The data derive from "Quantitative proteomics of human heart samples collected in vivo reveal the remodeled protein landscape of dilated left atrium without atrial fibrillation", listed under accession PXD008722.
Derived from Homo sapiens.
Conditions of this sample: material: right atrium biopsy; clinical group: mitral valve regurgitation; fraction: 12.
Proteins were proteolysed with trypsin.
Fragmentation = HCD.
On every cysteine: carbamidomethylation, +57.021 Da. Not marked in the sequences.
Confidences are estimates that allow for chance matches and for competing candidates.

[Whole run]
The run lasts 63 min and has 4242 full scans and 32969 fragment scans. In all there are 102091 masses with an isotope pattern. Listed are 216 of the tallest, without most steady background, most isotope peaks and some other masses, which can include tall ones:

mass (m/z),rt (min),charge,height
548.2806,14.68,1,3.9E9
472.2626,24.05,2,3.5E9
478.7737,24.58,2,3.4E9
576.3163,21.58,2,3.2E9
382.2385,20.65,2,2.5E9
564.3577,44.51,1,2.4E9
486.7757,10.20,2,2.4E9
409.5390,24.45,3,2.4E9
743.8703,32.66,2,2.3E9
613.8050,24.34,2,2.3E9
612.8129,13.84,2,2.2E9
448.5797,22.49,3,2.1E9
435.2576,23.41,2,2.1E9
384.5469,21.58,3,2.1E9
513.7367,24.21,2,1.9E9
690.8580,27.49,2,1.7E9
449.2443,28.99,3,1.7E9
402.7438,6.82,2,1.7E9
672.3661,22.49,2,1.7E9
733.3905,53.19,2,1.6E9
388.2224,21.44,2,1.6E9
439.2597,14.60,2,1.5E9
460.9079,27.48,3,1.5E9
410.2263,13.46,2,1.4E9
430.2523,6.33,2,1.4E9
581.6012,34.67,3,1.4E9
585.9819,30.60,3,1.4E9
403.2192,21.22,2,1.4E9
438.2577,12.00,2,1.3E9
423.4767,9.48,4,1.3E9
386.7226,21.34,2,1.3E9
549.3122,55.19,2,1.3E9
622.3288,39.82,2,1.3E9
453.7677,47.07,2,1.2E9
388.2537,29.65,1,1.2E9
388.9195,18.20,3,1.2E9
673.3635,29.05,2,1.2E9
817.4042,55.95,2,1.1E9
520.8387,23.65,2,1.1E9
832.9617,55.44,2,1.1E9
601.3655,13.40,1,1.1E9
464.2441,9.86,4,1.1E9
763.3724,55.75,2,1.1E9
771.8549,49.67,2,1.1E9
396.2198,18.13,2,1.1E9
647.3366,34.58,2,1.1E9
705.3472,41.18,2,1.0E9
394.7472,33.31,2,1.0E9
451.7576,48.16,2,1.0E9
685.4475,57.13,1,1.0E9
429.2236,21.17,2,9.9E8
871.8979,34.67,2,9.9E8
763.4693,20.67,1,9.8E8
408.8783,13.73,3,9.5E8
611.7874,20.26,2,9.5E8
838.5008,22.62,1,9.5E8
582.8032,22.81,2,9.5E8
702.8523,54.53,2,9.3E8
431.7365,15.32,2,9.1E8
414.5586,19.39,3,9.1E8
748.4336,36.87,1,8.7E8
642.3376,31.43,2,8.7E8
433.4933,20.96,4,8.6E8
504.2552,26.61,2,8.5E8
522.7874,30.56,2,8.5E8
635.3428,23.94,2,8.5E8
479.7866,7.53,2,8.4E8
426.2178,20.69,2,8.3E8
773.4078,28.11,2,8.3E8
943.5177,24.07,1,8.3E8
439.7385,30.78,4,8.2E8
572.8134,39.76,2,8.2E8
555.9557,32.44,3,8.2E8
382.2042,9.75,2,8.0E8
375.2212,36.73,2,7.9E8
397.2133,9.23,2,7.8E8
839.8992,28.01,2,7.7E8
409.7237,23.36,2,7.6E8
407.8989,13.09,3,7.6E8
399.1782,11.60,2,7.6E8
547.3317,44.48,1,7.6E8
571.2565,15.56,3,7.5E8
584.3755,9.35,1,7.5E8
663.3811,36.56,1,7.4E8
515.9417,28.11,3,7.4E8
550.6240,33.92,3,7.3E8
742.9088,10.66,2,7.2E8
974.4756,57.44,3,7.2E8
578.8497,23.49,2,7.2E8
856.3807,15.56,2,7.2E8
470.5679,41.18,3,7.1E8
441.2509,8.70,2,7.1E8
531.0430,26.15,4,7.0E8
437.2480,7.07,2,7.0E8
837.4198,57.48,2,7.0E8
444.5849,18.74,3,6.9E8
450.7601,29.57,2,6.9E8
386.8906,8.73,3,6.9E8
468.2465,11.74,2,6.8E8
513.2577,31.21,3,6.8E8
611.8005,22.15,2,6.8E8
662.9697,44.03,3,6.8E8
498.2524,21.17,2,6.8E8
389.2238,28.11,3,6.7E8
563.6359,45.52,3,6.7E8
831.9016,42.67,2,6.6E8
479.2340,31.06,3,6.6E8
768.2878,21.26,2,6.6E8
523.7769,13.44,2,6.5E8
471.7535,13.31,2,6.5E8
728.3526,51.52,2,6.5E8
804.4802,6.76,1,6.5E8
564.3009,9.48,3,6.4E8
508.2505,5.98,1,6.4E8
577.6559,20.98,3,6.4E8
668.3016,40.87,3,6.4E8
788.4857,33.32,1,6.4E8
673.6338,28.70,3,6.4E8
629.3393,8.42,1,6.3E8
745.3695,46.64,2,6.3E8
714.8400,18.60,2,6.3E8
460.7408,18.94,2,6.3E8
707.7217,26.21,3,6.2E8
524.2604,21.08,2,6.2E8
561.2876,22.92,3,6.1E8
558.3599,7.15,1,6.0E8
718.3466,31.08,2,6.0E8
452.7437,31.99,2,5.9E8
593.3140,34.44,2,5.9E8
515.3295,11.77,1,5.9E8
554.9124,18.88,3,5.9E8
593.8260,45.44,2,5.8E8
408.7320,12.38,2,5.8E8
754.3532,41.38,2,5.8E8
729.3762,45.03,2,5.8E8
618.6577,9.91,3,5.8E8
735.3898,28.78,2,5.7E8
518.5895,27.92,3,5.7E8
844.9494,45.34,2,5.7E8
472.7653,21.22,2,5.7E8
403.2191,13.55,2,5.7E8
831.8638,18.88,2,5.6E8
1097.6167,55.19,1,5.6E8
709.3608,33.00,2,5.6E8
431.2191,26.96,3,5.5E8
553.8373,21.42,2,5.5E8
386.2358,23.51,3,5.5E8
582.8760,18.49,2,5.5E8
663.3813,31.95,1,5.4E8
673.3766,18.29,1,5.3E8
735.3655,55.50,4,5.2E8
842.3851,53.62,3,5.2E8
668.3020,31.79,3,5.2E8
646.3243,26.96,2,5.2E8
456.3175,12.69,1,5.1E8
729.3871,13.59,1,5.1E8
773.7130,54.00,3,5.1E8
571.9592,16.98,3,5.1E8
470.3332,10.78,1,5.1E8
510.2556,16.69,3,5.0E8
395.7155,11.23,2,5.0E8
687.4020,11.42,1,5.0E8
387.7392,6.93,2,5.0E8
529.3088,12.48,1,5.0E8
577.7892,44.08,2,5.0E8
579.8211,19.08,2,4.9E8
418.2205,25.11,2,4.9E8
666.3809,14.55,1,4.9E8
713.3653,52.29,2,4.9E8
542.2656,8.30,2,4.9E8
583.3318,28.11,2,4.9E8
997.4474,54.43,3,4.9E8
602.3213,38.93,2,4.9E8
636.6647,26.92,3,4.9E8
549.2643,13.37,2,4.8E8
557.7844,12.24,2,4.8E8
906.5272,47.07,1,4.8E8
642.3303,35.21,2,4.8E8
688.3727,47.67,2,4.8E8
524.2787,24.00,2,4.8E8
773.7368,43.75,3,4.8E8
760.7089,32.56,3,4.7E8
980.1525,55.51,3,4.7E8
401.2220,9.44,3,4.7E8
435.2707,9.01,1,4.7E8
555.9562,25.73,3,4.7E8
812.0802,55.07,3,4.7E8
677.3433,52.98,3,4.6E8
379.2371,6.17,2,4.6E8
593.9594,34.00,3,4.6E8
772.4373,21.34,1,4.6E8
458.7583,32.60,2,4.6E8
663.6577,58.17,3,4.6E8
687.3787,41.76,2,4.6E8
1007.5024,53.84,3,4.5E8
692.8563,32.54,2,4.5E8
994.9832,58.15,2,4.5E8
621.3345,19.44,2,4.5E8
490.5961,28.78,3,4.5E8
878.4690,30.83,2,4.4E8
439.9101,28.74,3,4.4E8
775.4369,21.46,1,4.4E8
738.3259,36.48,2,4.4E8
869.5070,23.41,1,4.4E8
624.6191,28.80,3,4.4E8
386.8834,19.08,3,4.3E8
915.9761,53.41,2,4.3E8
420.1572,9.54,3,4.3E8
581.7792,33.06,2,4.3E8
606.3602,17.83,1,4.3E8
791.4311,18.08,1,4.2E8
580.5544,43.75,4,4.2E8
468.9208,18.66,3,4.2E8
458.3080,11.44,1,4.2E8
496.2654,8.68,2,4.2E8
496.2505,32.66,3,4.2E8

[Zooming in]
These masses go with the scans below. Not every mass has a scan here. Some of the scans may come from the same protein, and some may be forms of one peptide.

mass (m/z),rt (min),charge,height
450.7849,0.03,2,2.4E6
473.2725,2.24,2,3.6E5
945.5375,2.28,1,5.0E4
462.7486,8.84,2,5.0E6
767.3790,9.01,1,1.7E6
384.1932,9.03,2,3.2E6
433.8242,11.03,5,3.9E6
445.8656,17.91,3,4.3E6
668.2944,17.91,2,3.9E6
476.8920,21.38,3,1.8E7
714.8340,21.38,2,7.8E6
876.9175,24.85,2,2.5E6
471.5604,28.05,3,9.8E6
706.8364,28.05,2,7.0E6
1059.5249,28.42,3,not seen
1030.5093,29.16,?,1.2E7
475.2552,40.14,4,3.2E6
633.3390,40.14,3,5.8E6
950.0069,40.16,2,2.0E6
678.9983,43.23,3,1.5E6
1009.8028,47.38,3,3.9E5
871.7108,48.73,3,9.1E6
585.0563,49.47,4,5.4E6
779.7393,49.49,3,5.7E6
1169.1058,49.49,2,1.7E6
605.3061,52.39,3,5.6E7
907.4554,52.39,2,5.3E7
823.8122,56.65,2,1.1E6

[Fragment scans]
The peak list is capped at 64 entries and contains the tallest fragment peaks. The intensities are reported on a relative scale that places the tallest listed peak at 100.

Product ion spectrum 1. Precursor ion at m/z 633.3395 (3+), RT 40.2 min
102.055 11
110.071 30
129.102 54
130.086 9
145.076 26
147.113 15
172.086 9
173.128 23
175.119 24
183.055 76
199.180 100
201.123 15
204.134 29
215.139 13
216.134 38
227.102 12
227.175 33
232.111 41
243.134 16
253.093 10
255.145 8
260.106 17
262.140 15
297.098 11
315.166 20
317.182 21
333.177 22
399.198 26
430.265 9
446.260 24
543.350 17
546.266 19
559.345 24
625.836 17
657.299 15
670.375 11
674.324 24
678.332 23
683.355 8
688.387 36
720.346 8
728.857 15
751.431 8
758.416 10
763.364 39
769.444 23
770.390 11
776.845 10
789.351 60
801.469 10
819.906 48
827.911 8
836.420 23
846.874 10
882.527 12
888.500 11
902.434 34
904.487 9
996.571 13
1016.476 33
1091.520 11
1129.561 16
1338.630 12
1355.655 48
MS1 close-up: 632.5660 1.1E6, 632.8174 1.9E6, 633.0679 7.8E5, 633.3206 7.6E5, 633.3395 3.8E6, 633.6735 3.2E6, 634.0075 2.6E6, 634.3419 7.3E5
Fragment annotation:
  102.055 immonium E
  110.071 immonium H
  129.102 y1-H2O
  130.086 y1-NH3
  147.113 y1
  173.128 internal-LS-CO
  199.180 a2
  201.123 internal-LS
  215.139 internal-EL-CO
  216.134 internal-SK
  227.102 internal-PE
  227.175 b2
  243.134 internal-EL
  253.093 internal-HD
  262.140 y2
  317.182 internal-SKT
  399.198 y3
  430.265 internal-LSKT
  543.350 b5
  546.266 y4
  657.299 y5-NH3
  674.324 y5
  678.332 y11++
  720.346 y12-NH3++
  728.857 y12++
  751.431 b7-H2O
  769.444 b7
  789.351 y6
  827.911 y14-NH3++
  836.420 y14++
  882.527 b8
  902.434 y7
  996.571 b9
  1016.476 y8
  1129.561 y9
  1338.630 y11-NH3
  1355.655 y11
Interpretation: LLSKTPELNLDQFHDK
Confidence: 99%
Protein: Calnexin (CANX, P27824)

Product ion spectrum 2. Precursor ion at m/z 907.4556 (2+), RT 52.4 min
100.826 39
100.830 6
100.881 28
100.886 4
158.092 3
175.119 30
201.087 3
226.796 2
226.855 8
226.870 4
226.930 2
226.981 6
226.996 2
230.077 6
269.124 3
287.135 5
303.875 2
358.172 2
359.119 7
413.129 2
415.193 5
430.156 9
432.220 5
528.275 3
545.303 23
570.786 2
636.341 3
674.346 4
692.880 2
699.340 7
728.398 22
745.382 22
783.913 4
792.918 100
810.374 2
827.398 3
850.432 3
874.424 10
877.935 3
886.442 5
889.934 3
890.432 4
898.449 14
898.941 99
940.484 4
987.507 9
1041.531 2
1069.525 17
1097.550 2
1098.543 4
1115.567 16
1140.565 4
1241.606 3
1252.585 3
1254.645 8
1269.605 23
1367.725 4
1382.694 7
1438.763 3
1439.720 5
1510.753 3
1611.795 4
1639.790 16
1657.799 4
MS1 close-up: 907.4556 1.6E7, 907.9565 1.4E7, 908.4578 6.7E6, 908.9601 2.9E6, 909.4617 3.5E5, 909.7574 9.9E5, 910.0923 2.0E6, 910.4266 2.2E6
Fragment annotation:
  158.092 y1-NH3
  175.119 y1
  201.087 internal-EA
  230.077 b2
  287.135 y2-NH3
  358.172 y3-NH3
  359.119 b3
  413.129 b4-NH3
  415.193 y4-NH3
  430.156 b4
  432.220 y4
  528.275 y5-NH3
  545.303 y5
  570.786 b10++
  636.341 y11++
  674.346 y6
  692.880 y12++
  699.340 b6
  728.398 y13++
  745.382 y7
  783.913 y14-H2O++
  792.918 y14++
  810.374 b7-NH3
  827.398 b7
  850.432 y15++
  874.424 y8
  898.449 precursor-H2O++
  898.941 precursor-NH3++
  940.484 b8
  987.507 y9
  1041.531 a9
  1069.525 b9
  1097.550 y10-H2O
  1098.543 y10-NH3
  1115.567 y10
  1140.565 b10
  1241.606 a11
  1252.585 b11-NH3
  1254.645 y11-NH3
  1269.605 b11
  1367.725 y12-NH3
  1382.694 b12
  1438.763 y13-NH3
  1439.720 b13
  1510.753 b14
  1611.795 a15
  1639.790 b15
Interpretation: NDEALRQLEAELGAER
Confidence: 99%
Protein: Sepiapterin reductase (SPR, P35270)

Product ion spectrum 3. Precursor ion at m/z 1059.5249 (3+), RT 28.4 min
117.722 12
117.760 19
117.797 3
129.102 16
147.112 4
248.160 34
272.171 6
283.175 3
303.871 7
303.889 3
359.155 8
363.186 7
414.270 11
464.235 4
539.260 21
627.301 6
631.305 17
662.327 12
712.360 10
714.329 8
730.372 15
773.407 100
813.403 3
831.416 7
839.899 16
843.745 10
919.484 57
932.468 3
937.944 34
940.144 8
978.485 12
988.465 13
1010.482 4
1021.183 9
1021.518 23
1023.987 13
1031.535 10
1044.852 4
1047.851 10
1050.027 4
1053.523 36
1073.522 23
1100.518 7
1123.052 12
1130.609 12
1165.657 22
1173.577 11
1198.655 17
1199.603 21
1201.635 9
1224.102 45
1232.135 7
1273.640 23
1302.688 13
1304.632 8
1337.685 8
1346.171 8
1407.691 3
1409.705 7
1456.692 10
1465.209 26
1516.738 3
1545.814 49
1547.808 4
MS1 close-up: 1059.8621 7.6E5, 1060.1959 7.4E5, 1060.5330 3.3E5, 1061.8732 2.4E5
Fragment annotation:
  129.102 y1-H2O
  147.112 y1
  248.160 y2
  359.155 b3
  363.186 y3
  464.235 y4
  627.301 y5
  631.305 b6
  662.327 y11++
  712.360 b7-H2O
  714.329 y6
  730.372 b7
  813.403 y7
  831.416 b8
  932.468 b9
  937.944 y17++
  940.144 y27+++
  978.485 y28+++
  988.465 y18++
  1021.183 y29+++
  1021.518 y29+++ isotope
  1023.987 y19++
  1031.535 b10
  1053.523 precursor-H2O+++
  1073.522 y20++
  1123.052 y21++
  1130.609 b11
  1173.577 y22++
  1201.635 b12
  1224.102 y23++
  1232.135 b24++
  1273.640 y24++
  1302.688 b13
  1337.685 y25++
  1407.691 b27++
  1409.705 y27++
  1456.692 b28-NH3++
  1465.209 b28++
Interpretation: DKDGSKVTTVVATPGQGPDRPQEVSYTDTK
Confidence: 99%
Protein: Glycogen synthase kinase-3 beta (GSK3B, P49841)

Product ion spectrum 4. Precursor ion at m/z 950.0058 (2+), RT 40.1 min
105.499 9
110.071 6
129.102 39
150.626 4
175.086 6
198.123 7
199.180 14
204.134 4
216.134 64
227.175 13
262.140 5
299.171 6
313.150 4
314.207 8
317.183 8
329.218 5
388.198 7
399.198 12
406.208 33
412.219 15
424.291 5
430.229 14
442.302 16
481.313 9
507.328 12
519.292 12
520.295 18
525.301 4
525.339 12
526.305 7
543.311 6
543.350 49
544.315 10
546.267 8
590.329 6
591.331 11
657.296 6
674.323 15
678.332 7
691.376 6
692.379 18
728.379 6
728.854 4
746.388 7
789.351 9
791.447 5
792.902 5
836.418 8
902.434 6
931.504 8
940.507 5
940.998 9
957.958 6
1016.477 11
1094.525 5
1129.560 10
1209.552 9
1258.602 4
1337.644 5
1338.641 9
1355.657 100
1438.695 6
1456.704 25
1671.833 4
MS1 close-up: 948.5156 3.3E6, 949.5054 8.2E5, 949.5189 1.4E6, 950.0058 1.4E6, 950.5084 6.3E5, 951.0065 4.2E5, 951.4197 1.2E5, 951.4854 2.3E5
Fragment annotation:
  110.071 immonium H
  129.102 y1-H2O
  198.123 internal-SK-H2O
  199.180 a2
  216.134 internal-SK
  227.175 b2
  262.140 y2
  299.171 internal-SKT-H2O
  314.207 b3
  317.183 internal-SKT
  329.218 internal-LSK
  399.198 y3
  424.291 b4-H2O
  442.302 b4
  525.339 b5-H2O
  543.350 b5
  546.267 y4
  657.296 y5-NH3
  674.323 y5
  678.332 y11++
  728.854 y12++
  789.351 y6
  792.902 y13++
  836.418 y14++
  902.434 y7
  940.998 precursor-NH3++
  1016.477 y8
  1129.560 y9
  1258.602 y10
  1337.644 y11-H2O
  1338.641 y11-NH3
  1355.657 y11
  1438.695 y12-H2O
  1456.704 y12
  1671.833 y14
Interpretation: LLSKTPELNLDQFHDK via the M+1 peak
Confidence: 99%
Protein: Calnexin (CANX, P27824)

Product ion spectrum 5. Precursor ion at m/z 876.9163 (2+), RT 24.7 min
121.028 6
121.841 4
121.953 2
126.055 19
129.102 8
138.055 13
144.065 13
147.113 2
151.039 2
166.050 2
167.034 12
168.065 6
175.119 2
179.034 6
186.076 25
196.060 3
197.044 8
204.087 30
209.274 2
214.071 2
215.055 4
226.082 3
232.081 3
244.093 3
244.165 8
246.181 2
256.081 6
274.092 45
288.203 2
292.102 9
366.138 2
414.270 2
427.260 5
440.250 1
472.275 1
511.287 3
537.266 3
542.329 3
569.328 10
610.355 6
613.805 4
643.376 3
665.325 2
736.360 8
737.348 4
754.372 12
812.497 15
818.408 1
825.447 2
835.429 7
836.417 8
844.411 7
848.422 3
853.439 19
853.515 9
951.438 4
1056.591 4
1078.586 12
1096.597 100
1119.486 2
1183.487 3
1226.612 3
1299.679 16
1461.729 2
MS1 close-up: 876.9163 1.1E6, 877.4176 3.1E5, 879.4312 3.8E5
Fragment annotation:
  129.102 y1-H2O
  138.055 HexNAc fragment oxonium
  144.065 HexNAc fragment oxonium
  147.113 y1
  168.065 HexNAc-2H2O oxonium
  186.076 HexNAc-H2O oxonium
  204.087 HexNAc oxonium
  226.082 b2-H2O
  244.093 b2
  244.165 y2
  274.092 NeuAc-H2O oxonium
  292.102 NeuAc oxonium
  366.138 HexHexNAc oxonium
  414.270 y4
  427.260 y8++
  440.250 internal-PLTQ
  511.287 internal-PLTQA
  537.266 b5-H2O
  542.329 y5
  610.355 internal-PLTQAV
  643.376 y6
  665.325 b6-H2O
  736.360 b7-H2O
  737.348 b7-NH3
  754.372 b7
  825.447 a8
  835.429 b8-H2O
  836.417 b8-NH3
  853.439 b8
  853.515 y8
  1096.597 Y0
  1299.679 Y1
Interpretation: ENPLT[+656.2276]QAVPK
Confidence: 90%
Protein: Complement component C7 (C7, P10643)

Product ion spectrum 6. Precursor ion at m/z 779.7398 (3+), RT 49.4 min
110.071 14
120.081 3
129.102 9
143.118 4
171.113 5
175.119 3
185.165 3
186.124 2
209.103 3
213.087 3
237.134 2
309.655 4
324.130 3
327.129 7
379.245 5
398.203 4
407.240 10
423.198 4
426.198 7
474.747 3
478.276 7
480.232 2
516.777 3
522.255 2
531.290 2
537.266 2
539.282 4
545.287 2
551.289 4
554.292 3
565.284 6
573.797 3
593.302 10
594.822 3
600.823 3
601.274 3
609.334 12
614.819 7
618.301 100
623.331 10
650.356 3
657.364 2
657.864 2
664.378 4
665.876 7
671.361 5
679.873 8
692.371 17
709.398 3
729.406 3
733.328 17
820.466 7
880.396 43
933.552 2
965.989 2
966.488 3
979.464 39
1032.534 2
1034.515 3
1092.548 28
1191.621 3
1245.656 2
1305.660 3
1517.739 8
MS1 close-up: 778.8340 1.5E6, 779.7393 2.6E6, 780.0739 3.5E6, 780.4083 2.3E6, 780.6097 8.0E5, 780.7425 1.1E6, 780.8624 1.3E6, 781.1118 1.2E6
Fragment annotation:
  110.071 immonium H
  120.081 immonium F
  143.118 a2
  171.113 b2
  175.119 y1
  209.103 internal-HA
  213.087 internal-PD
  237.134 internal-VH
  309.655 y5++
  324.130 internal-HAD
  327.129 internal-PDN
  379.245 a4
  407.240 b4
  423.198 internal-VHAD
  426.198 internal-PDNV
  478.276 b5
  516.777 b10++
  539.282 internal-PDNVL
  565.284 b11-NH3++
  573.797 b11++
  593.302 b6
  601.274 y5-NH3
  614.819 b12-NH3++
  618.301 y5
  623.331 b12++
  664.378 a7
  671.361 b13-NH3++
  679.873 b13++
  692.371 b7
  729.406 b14++
  733.328 y6
  820.466 b8
  880.396 y7
  965.989 y17++
  966.488 y17++ isotope
  979.464 y8
  1034.515 y18++
  1092.548 y9
  1191.621 y10
  1245.656 b12
  1305.660 y11
  1517.739 y13
Interpretation: GLVHADVKPDNVLVFDPVCSR
Confidence: 99%
Protein: Uncharacterized serine/threonine-protein kinase SBK3 (SBK3, P0C264)

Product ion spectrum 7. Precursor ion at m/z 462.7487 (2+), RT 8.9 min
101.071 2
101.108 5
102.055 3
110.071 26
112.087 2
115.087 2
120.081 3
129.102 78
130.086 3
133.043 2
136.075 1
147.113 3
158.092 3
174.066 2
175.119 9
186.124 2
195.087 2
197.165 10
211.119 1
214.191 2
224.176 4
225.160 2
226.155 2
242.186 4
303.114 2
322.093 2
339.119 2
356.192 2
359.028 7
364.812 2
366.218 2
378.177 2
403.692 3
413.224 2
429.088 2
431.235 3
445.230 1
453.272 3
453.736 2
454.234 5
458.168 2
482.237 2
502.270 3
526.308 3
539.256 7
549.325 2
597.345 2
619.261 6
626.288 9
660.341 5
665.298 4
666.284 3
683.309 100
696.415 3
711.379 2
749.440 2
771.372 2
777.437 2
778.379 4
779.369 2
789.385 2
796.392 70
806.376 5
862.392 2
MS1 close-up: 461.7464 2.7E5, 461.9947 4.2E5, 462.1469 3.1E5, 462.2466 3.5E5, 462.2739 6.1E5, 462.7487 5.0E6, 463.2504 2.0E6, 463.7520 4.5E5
Fragment annotation:
  101.108 a1
  112.087 immonium R-NH3
  136.075 immonium Y
  158.092 y1-NH3
  175.119 y1
  214.191 a2
  224.176 b2-H2O
  225.160 b2-NH3
  242.186 b2
  378.177 y3-NH3
  454.234 precursor-NH3++
  482.237 y4
  539.256 y5
  626.288 y6
  665.298 y7-H2O
  666.284 y7-NH3
  683.309 y7
  778.379 y8-H2O
  779.369 y8-NH3
  796.392 y8
Interpretation: KLGSGSYGR
Confidence: 99%
Protein: Uncharacterized serine/threonine-protein kinase SBK3 (SBK3, P0C264)

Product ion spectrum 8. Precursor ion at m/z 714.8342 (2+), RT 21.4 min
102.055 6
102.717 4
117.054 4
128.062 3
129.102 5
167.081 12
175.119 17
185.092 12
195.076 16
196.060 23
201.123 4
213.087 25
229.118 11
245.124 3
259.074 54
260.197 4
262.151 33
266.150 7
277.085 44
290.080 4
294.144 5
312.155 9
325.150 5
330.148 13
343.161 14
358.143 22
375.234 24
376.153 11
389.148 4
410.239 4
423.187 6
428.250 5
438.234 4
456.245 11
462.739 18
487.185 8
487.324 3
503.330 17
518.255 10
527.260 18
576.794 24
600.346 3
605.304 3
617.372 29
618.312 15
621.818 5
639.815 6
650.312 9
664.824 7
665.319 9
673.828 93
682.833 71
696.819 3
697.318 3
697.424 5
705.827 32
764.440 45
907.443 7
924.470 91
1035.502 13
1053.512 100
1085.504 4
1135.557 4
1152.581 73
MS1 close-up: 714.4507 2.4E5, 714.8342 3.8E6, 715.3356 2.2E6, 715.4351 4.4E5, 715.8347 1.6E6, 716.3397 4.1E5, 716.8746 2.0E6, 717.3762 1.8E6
Fragment annotation:
  102.055 a1
  175.119 y1
  201.123 internal-IS
  213.087 b2-CH4SO
  229.118 internal-VE
  245.124 y2-NH3
  259.074 b2-H2O
  262.151 y2
  277.085 b2
  290.080 internal-EC
  312.155 b3-CH4SO
  358.143 b3-H2O
  375.234 y3
  376.153 b3
  389.148 internal-VEC
  462.739 y7++
  487.185 b4-H2O
  503.330 y4
  518.255 y8-H2O++
  527.260 y8++
  576.794 y9++
  600.346 y5-NH3
  617.372 y5
  618.312 y10-CH4SO++
  650.312 y10++
  682.833 precursor-CH4SO++
  705.827 precursor-H2O++
  764.440 y6
  907.443 y7-NH3
  924.470 y7
  1035.502 y8-H2O
  1053.512 y8
  1135.557 y9-NH3
  1152.581 y9
Interpretation: EM[+15.9949]VECFNKISR
Confidence: 99%
Protein: Delta(3,5)-Delta(2,4)-dienoyl-CoA isomerase, mitochondrial (ECH1, Q13011)

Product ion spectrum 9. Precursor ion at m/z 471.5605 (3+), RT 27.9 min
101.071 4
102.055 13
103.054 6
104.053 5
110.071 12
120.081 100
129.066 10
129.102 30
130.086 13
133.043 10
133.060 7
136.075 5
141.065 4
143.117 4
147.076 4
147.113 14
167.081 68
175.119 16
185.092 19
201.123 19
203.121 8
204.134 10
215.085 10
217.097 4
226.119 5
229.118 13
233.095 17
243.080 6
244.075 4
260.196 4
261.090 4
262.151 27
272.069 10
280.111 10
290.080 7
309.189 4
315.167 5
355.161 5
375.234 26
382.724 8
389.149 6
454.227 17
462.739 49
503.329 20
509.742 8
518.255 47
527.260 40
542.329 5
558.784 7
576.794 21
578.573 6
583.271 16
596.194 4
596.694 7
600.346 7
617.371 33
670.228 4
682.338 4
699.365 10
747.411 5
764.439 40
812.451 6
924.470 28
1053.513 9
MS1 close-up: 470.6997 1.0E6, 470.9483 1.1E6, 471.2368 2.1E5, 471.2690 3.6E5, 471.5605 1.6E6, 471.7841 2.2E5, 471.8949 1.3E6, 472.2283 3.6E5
Against scan 8, the neutral mass is about 15.99 Da lighter. Recurring here: that scan's y4, y5, y6, y7, y7++, y8, y8++ and y9++. Moved by the same mass: scan 8's b2 to 261.090.
Fragment annotation:
  102.055 a1
  104.053 immonium M
  120.081 immonium F
  133.043 immonium C(cam)
  175.119 y1
  201.123 internal-IS
  229.118 internal-VE
  233.095 a2
  243.080 b2-H2O
  261.090 b2
  262.151 y2
  272.069 internal-EC-H2O
  290.080 internal-EC
  309.189 y5++
  375.234 y3
  382.724 y6++
  389.149 internal-VEC
  454.227 y7-NH3++
  462.739 y7++
  503.329 y4
  518.255 y8-H2O++
  527.260 y8++
  576.794 y9++
  600.346 y5-NH3
  617.371 y5
  747.411 y6-NH3
  764.439 y6
  924.470 y7
  1053.513 y8
Interpretation: EMVECFNKISR
Confidence: 99%
Protein: Delta(3,5)-Delta(2,4)-dienoyl-CoA isomerase, mitochondrial (ECH1, Q13011)

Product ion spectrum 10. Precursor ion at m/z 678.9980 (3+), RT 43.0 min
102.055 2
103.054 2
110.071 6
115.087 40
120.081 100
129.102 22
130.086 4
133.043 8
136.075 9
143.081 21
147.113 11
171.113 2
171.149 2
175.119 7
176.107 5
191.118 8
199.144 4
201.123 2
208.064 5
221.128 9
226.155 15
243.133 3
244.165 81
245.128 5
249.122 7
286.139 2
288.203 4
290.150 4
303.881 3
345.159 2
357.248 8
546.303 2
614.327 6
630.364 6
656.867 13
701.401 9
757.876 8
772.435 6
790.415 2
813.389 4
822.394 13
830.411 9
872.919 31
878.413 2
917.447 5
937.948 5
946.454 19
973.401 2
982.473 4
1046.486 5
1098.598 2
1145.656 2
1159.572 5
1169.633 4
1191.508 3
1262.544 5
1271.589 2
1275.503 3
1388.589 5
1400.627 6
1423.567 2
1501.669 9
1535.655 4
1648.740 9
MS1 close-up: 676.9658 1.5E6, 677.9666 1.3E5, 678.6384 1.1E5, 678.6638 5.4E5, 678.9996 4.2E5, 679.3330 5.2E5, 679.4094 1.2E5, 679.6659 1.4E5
Fragment annotation: no assignments
Interpretation: none found

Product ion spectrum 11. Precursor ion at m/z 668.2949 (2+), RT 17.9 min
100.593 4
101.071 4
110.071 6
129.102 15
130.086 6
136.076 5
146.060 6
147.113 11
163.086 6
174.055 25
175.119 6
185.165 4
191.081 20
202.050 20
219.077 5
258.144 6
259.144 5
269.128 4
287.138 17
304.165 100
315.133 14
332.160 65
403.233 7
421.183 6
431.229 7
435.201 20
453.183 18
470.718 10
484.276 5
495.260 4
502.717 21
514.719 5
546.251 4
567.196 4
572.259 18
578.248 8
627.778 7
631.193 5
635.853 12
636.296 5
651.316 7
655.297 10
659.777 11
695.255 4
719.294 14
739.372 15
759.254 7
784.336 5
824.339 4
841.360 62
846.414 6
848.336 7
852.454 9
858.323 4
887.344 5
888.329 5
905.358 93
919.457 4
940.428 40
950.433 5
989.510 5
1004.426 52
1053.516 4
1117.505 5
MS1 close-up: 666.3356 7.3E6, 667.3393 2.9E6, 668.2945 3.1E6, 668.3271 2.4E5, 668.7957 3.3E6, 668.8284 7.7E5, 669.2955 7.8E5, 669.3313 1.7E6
Fragment annotation:
  101.071 immonium Q
  110.071 immonium H
  129.102 y1-H2O
  130.086 y1-NH3
  147.113 y1
  191.081 a1
  258.144 y2-NH3
  304.165 a2
  332.160 b2
  403.233 a3
  421.183 y7-CH4SO++
  431.229 b3
  435.201 y3
  453.183 y7++
  470.718 y8-CH4SO++
  502.717 y8++
  572.259 y4
  636.296 precursor-CH4SO++
  655.297 y5-CH4SO
  659.777 precursor-NH3++
  719.294 y5
  784.336 y6-CH4SO
  841.360 y7-CH4SO
  848.336 y6
  887.344 y7-H2O
  888.329 y7-NH3
  905.358 y7
  940.428 y8-CH4SO
  1004.426 y8
  1053.516 y9-CH4SO
  1117.505 y9
Interpretation: W[+31.9898]LVGEM[+15.9949]HCQK
Confidence: 90%
Protein: Complement component C7 (C7, P10643)

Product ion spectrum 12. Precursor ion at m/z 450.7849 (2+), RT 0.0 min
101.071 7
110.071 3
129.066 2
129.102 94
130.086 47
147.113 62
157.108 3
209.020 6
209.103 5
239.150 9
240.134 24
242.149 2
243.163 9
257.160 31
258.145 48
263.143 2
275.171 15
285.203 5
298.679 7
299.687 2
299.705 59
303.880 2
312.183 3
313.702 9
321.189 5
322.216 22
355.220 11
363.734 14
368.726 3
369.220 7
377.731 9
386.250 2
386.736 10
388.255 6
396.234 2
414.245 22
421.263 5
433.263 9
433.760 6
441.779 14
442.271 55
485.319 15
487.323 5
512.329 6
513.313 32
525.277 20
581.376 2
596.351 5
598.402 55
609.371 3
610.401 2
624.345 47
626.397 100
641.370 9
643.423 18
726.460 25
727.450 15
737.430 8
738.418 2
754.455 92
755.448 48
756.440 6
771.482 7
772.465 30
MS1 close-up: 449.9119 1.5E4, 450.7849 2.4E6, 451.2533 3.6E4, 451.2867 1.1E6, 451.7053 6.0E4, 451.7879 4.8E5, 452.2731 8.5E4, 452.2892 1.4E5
Fragment annotation:
  101.071 immonium Q
  129.102 y1-H2O
  130.086 y1-NH3
  147.113 y1
  242.149 internal-LQ
  257.160 b4++
  258.145 y2-NH3
  275.171 y2
  285.203 b2
  313.702 b5++
  368.726 b6-H2O++
  369.220 b6-NH3++
  377.731 b6++
  386.250 a3
  388.255 y3
  396.234 b3-H2O
  414.245 b3
  441.779 precursor-H2O++
  442.271 precursor-NH3++
  485.319 a4
  487.323 y4
  513.313 b4
  598.402 a5
  609.371 b5-NH3
  626.397 b5
  726.460 a6
  737.430 b6-NH3
  754.455 b6
Interpretation: RKEVLQK
Confidence: 98%
Protein: Importin-7 (IPO7, O95373)

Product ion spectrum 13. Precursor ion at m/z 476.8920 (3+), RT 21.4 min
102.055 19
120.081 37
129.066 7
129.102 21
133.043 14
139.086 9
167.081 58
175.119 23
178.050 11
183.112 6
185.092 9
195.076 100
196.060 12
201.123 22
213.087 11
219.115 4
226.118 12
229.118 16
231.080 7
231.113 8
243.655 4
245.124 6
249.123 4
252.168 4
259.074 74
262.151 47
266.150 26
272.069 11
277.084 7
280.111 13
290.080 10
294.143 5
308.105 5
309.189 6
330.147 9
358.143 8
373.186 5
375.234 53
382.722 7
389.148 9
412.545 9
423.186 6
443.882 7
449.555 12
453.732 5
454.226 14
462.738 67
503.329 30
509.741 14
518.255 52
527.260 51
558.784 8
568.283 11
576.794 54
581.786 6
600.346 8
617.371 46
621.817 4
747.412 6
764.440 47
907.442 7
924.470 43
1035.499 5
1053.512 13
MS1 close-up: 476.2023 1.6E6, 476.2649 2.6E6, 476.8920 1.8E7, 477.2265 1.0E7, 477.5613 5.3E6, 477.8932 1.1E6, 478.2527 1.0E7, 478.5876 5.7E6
Same neutral mass as scan 8, in a different charge state and at about the same time. Shared peaks include that scan's y4, y5, y6, y7, y7++, y8, y8++ and y9++.
Fragment annotation:
  102.055 a1
  120.081 immonium F
  133.043 immonium C(cam)
  175.119 y1
  183.112 internal-IS-H2O
  201.123 internal-IS
  213.087 b2-CH4SO
  229.118 internal-VE
  243.655 y4-NH3++
  245.124 y2-NH3
  252.168 y4++
  259.074 b2-H2O
  262.151 y2
  272.069 internal-EC-H2O
  277.084 b2
  280.111 internal-CF-CO
  290.080 internal-EC
  308.105 internal-CF
  309.189 y5++
  358.143 b3-H2O
  375.234 y3
  382.722 y6++
  389.148 internal-VEC
  453.732 y7-H2O++
  454.226 y7-NH3++
  462.738 y7++
  503.329 y4
  518.255 y8-H2O++
  527.260 y8++
  568.283 y9-NH3++
  576.794 y9++
  600.346 y5-NH3
  617.371 y5
  747.412 y6-NH3
  764.440 y6
  907.442 y7-NH3
  924.470 y7
  1035.499 y8-H2O
  1053.512 y8
Interpretation: EM[+15.9949]VECFNKISR
Confidence: 99%
Protein: Delta(3,5)-Delta(2,4)-dienoyl-CoA isomerase, mitochondrial (ECH1, Q13011)

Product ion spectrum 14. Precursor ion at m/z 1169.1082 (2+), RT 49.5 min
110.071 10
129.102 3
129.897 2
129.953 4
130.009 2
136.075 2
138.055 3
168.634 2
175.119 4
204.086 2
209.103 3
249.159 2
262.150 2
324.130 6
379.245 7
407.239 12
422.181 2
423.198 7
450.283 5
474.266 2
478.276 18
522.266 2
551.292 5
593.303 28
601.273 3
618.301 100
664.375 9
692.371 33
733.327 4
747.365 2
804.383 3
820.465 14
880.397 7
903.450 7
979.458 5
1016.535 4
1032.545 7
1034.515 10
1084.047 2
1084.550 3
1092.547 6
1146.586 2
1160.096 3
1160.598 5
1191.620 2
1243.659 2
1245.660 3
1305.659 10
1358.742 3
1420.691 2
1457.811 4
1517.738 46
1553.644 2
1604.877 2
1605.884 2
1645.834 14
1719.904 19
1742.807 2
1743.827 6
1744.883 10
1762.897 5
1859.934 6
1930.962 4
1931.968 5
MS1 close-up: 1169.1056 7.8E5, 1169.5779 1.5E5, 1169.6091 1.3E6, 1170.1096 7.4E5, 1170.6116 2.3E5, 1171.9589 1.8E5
Same neutral mass as scan 6, at another charge and at about the same time. The peaks in common include that scan's y6, y7, y8, y9, y10, y11, y13 and y18++.
Fragment annotation:
  110.071 immonium H
  175.119 y1
  209.103 internal-HA
  262.150 y2
  324.130 internal-HAD
  379.245 a4
  407.239 b4
  422.181 y3
  423.198 internal-VHAD
  450.283 a5
  478.276 b5
  593.303 b6
  601.273 y5-NH3
  618.301 y5
  664.375 a7
  692.371 b7
  733.327 y6
  820.465 b8
  880.397 y7
  979.458 y8
  1032.545 b10
  1034.515 y18++
  1084.047 y19++
  1084.550 y19++ isotope
  1092.547 y9
  1146.586 b11
  1160.096 precursor-H2O++
  1160.598 precursor-NH3++
  1191.620 y10
  1245.660 b12
  1305.659 y11
  1358.742 b13
  1420.691 y12
  1457.811 b14
  1517.738 y13
  1604.877 b15
  1605.884 b15 isotope
  1645.834 y14
  1719.904 b16
  1859.934 y16
  1930.962 y17
  1931.968 y17 isotope
Interpretation: GLVHADVKPDNVLVFDPVCSR
Confidence: 99%
Protein: Uncharacterized serine/threonine-protein kinase SBK3 (SBK3, P0C264)

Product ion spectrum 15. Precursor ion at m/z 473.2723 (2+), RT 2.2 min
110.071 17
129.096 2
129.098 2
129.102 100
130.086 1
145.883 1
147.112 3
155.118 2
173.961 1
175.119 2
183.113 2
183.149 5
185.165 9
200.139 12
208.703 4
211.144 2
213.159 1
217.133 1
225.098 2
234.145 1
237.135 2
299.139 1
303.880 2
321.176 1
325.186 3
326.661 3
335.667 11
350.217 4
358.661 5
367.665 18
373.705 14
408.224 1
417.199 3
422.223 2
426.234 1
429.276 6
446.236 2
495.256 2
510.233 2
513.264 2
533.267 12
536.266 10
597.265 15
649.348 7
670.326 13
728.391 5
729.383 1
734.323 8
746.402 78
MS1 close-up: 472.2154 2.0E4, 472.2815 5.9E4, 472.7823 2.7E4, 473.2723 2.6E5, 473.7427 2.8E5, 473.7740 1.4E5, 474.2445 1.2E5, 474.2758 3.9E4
Fragment annotation:
  129.102 y1-H2O
  130.086 y1-NH3
  147.112 y1
  183.113 b2-NH3
  200.139 b2
  234.145 y2
  321.176 y3
  325.186 internal-PLN
  373.705 y7++
  422.223 y4
  426.234 internal-PLNT
  513.264 internal-PLNTS
  536.266 y5
  649.348 y6
  728.391 y7-H2O
  729.383 y7-NH3
  746.402 y7
Interpretation: AKPLNTSSK
Confidence: 99%
Protein: 5'-nucleotidase domain-containing protein 1 (NT5DC1, Q5TFE4)

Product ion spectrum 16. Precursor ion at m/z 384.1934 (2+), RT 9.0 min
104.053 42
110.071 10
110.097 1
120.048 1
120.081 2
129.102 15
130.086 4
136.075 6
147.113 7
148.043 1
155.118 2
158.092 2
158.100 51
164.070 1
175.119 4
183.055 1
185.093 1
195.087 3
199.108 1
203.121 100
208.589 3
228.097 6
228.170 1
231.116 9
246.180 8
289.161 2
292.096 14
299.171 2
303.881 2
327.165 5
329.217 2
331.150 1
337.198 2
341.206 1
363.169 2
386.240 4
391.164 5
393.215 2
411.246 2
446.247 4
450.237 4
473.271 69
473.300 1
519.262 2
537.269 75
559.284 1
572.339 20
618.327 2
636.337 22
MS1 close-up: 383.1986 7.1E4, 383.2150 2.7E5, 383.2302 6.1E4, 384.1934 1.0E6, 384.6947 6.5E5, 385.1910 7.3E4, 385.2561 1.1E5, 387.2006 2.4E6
Fragment annotation:
  104.053 immonium M
  129.102 y1-H2O
  130.086 y1-NH3
  147.113 y1
  203.121 a2
  228.170 y2-H2O
  231.116 b2
  246.180 y2
  292.096 internal-SGM[+15.9949]
  329.217 y3-CH4SO
  386.240 y4-CH4SO
  391.164 internal-VSGM[+15.9949]
  393.215 y3
  450.237 y4
  473.271 y5-CH4SO
  519.262 y5-H2O
  537.269 y5
  572.339 y6-CH4SO
  618.327 y6-H2O
  636.337 y6
Interpretation: MVSGM[+15.9949]VK
Confidence: 99%
Protein: Lysine--tRNA ligase (KARS1, Q15046)

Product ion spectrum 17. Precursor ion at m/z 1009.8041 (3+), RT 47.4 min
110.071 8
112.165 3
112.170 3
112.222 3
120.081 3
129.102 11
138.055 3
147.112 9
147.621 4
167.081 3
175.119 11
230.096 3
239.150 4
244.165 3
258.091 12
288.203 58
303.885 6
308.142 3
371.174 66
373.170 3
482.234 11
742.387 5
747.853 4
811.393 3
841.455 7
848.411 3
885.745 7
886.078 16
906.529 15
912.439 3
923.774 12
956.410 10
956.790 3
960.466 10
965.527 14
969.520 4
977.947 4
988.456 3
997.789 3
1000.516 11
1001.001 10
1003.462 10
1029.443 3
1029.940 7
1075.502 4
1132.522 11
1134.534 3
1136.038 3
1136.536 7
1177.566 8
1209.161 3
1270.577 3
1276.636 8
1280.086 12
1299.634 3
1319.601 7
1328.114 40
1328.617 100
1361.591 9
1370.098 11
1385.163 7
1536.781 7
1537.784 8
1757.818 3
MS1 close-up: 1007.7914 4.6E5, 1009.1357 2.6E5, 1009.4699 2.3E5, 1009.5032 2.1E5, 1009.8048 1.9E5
Fragment annotation:
  110.071 immonium H
  120.081 immonium F
  175.119 y1
  230.096 a2
  258.091 b2
  288.203 y2
  371.174 b3
  747.853 y14++
  811.393 y7
  885.745 y24+++
  886.078 y24+++ isotope
  912.439 y8
  1003.462 precursor-NH3+++
  1075.502 y9
  1132.522 y10
  1136.038 y20++
  1136.536 y20++ isotope
  1270.577 y23-H2O++
  1319.601 y24-NH3++
  1328.114 y24++
  1328.617 y24++ isotope
Interpretation: CPLPGTEAFREICPAGHGYTYASSDIR via the M+2 peak
Confidence: 90%
Protein: Latent-transforming growth factor beta-binding protein 2 (LTBP2, Q14767)

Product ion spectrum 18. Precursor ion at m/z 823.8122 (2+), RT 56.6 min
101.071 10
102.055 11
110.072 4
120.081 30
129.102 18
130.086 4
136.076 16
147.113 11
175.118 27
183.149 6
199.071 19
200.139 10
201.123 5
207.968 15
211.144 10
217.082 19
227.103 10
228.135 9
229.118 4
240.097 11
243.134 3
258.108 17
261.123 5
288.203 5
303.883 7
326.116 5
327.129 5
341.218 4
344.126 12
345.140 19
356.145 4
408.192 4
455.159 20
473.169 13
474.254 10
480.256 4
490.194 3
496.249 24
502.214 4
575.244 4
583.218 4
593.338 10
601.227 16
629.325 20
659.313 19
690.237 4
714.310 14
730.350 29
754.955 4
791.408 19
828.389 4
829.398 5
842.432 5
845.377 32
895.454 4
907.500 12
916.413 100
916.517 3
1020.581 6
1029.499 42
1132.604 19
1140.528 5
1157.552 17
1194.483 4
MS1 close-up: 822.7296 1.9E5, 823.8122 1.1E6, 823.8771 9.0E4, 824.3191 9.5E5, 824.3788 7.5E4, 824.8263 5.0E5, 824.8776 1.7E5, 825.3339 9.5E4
Fragment annotation: no assignments
Interpretation: unknown

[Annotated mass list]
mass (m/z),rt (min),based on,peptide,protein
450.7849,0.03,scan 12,RKEVLQK,IPO7
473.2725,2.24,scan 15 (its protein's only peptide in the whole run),AKPLNTSSK,NT5DC1 (rests on one peptide)
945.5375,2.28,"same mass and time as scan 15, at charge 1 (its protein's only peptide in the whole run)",AKPLNTSSK,NT5DC1 (rests on one peptide)
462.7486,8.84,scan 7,KLGSGSYGR,SBK3
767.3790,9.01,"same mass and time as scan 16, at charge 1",MVSGM[+15.9949]VK,KARS1
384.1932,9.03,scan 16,MVSGM[+15.9949]VK,KARS1
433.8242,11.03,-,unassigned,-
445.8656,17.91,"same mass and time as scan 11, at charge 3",W[+31.9898]LVGEM[+15.9949]HCQK,C7
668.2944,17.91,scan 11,W[+31.9898]LVGEM[+15.9949]HCQK,C7
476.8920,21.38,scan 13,EM[+15.9949]VECFNKISR,ECH1
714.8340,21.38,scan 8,EM[+15.9949]VECFNKISR,ECH1
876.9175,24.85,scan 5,ENPLT[+656.2276]QAVPK,C7
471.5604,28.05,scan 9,EMVECFNKISR,ECH1
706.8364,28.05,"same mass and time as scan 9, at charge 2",EMVECFNKISR,ECH1
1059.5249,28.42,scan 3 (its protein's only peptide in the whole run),DKDGSKVTTVVATPGQGPDRPQEVSYTDTK,GSK3B (rests on one peptide)
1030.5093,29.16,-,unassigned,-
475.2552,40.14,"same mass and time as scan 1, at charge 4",LLSKTPELNLDQFHDK,CANX
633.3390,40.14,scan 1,LLSKTPELNLDQFHDK,CANX
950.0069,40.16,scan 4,LLSKTPELNLDQFHDK via the M+1 peak,CANX
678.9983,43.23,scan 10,unassigned,-
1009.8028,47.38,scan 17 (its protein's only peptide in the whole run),CPLPGTEAFREICPAGHGYTYASSDIR via the M+2 peak,LTBP2 (rests on one peptide)
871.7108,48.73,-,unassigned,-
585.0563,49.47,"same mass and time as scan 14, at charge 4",GLVHADVKPDNVLVFDPVCSR,SBK3
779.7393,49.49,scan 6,GLVHADVKPDNVLVFDPVCSR,SBK3
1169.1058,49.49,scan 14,GLVHADVKPDNVLVFDPVCSR,SBK3
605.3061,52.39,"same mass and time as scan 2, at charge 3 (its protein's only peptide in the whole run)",NDEALRQLEAELGAER,SPR (rests on one peptide)
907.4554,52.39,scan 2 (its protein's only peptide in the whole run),NDEALRQLEAELGAER,SPR (rests on one peptide)
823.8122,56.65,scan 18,unassigned,-

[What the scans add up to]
- Scans 5 and 11: 2 peptides of Complement component C7 (C7, P10643). These scans cover residues 619-628 and 692-701 of its 843 residues.
- Scans 6, 7 and 14: 2 peptides of Uncharacterized serine/threonine-protein kinase SBK3 (SBK3, P0C264). These scans cover residues 48-56 and 158-178 of its 359 residues.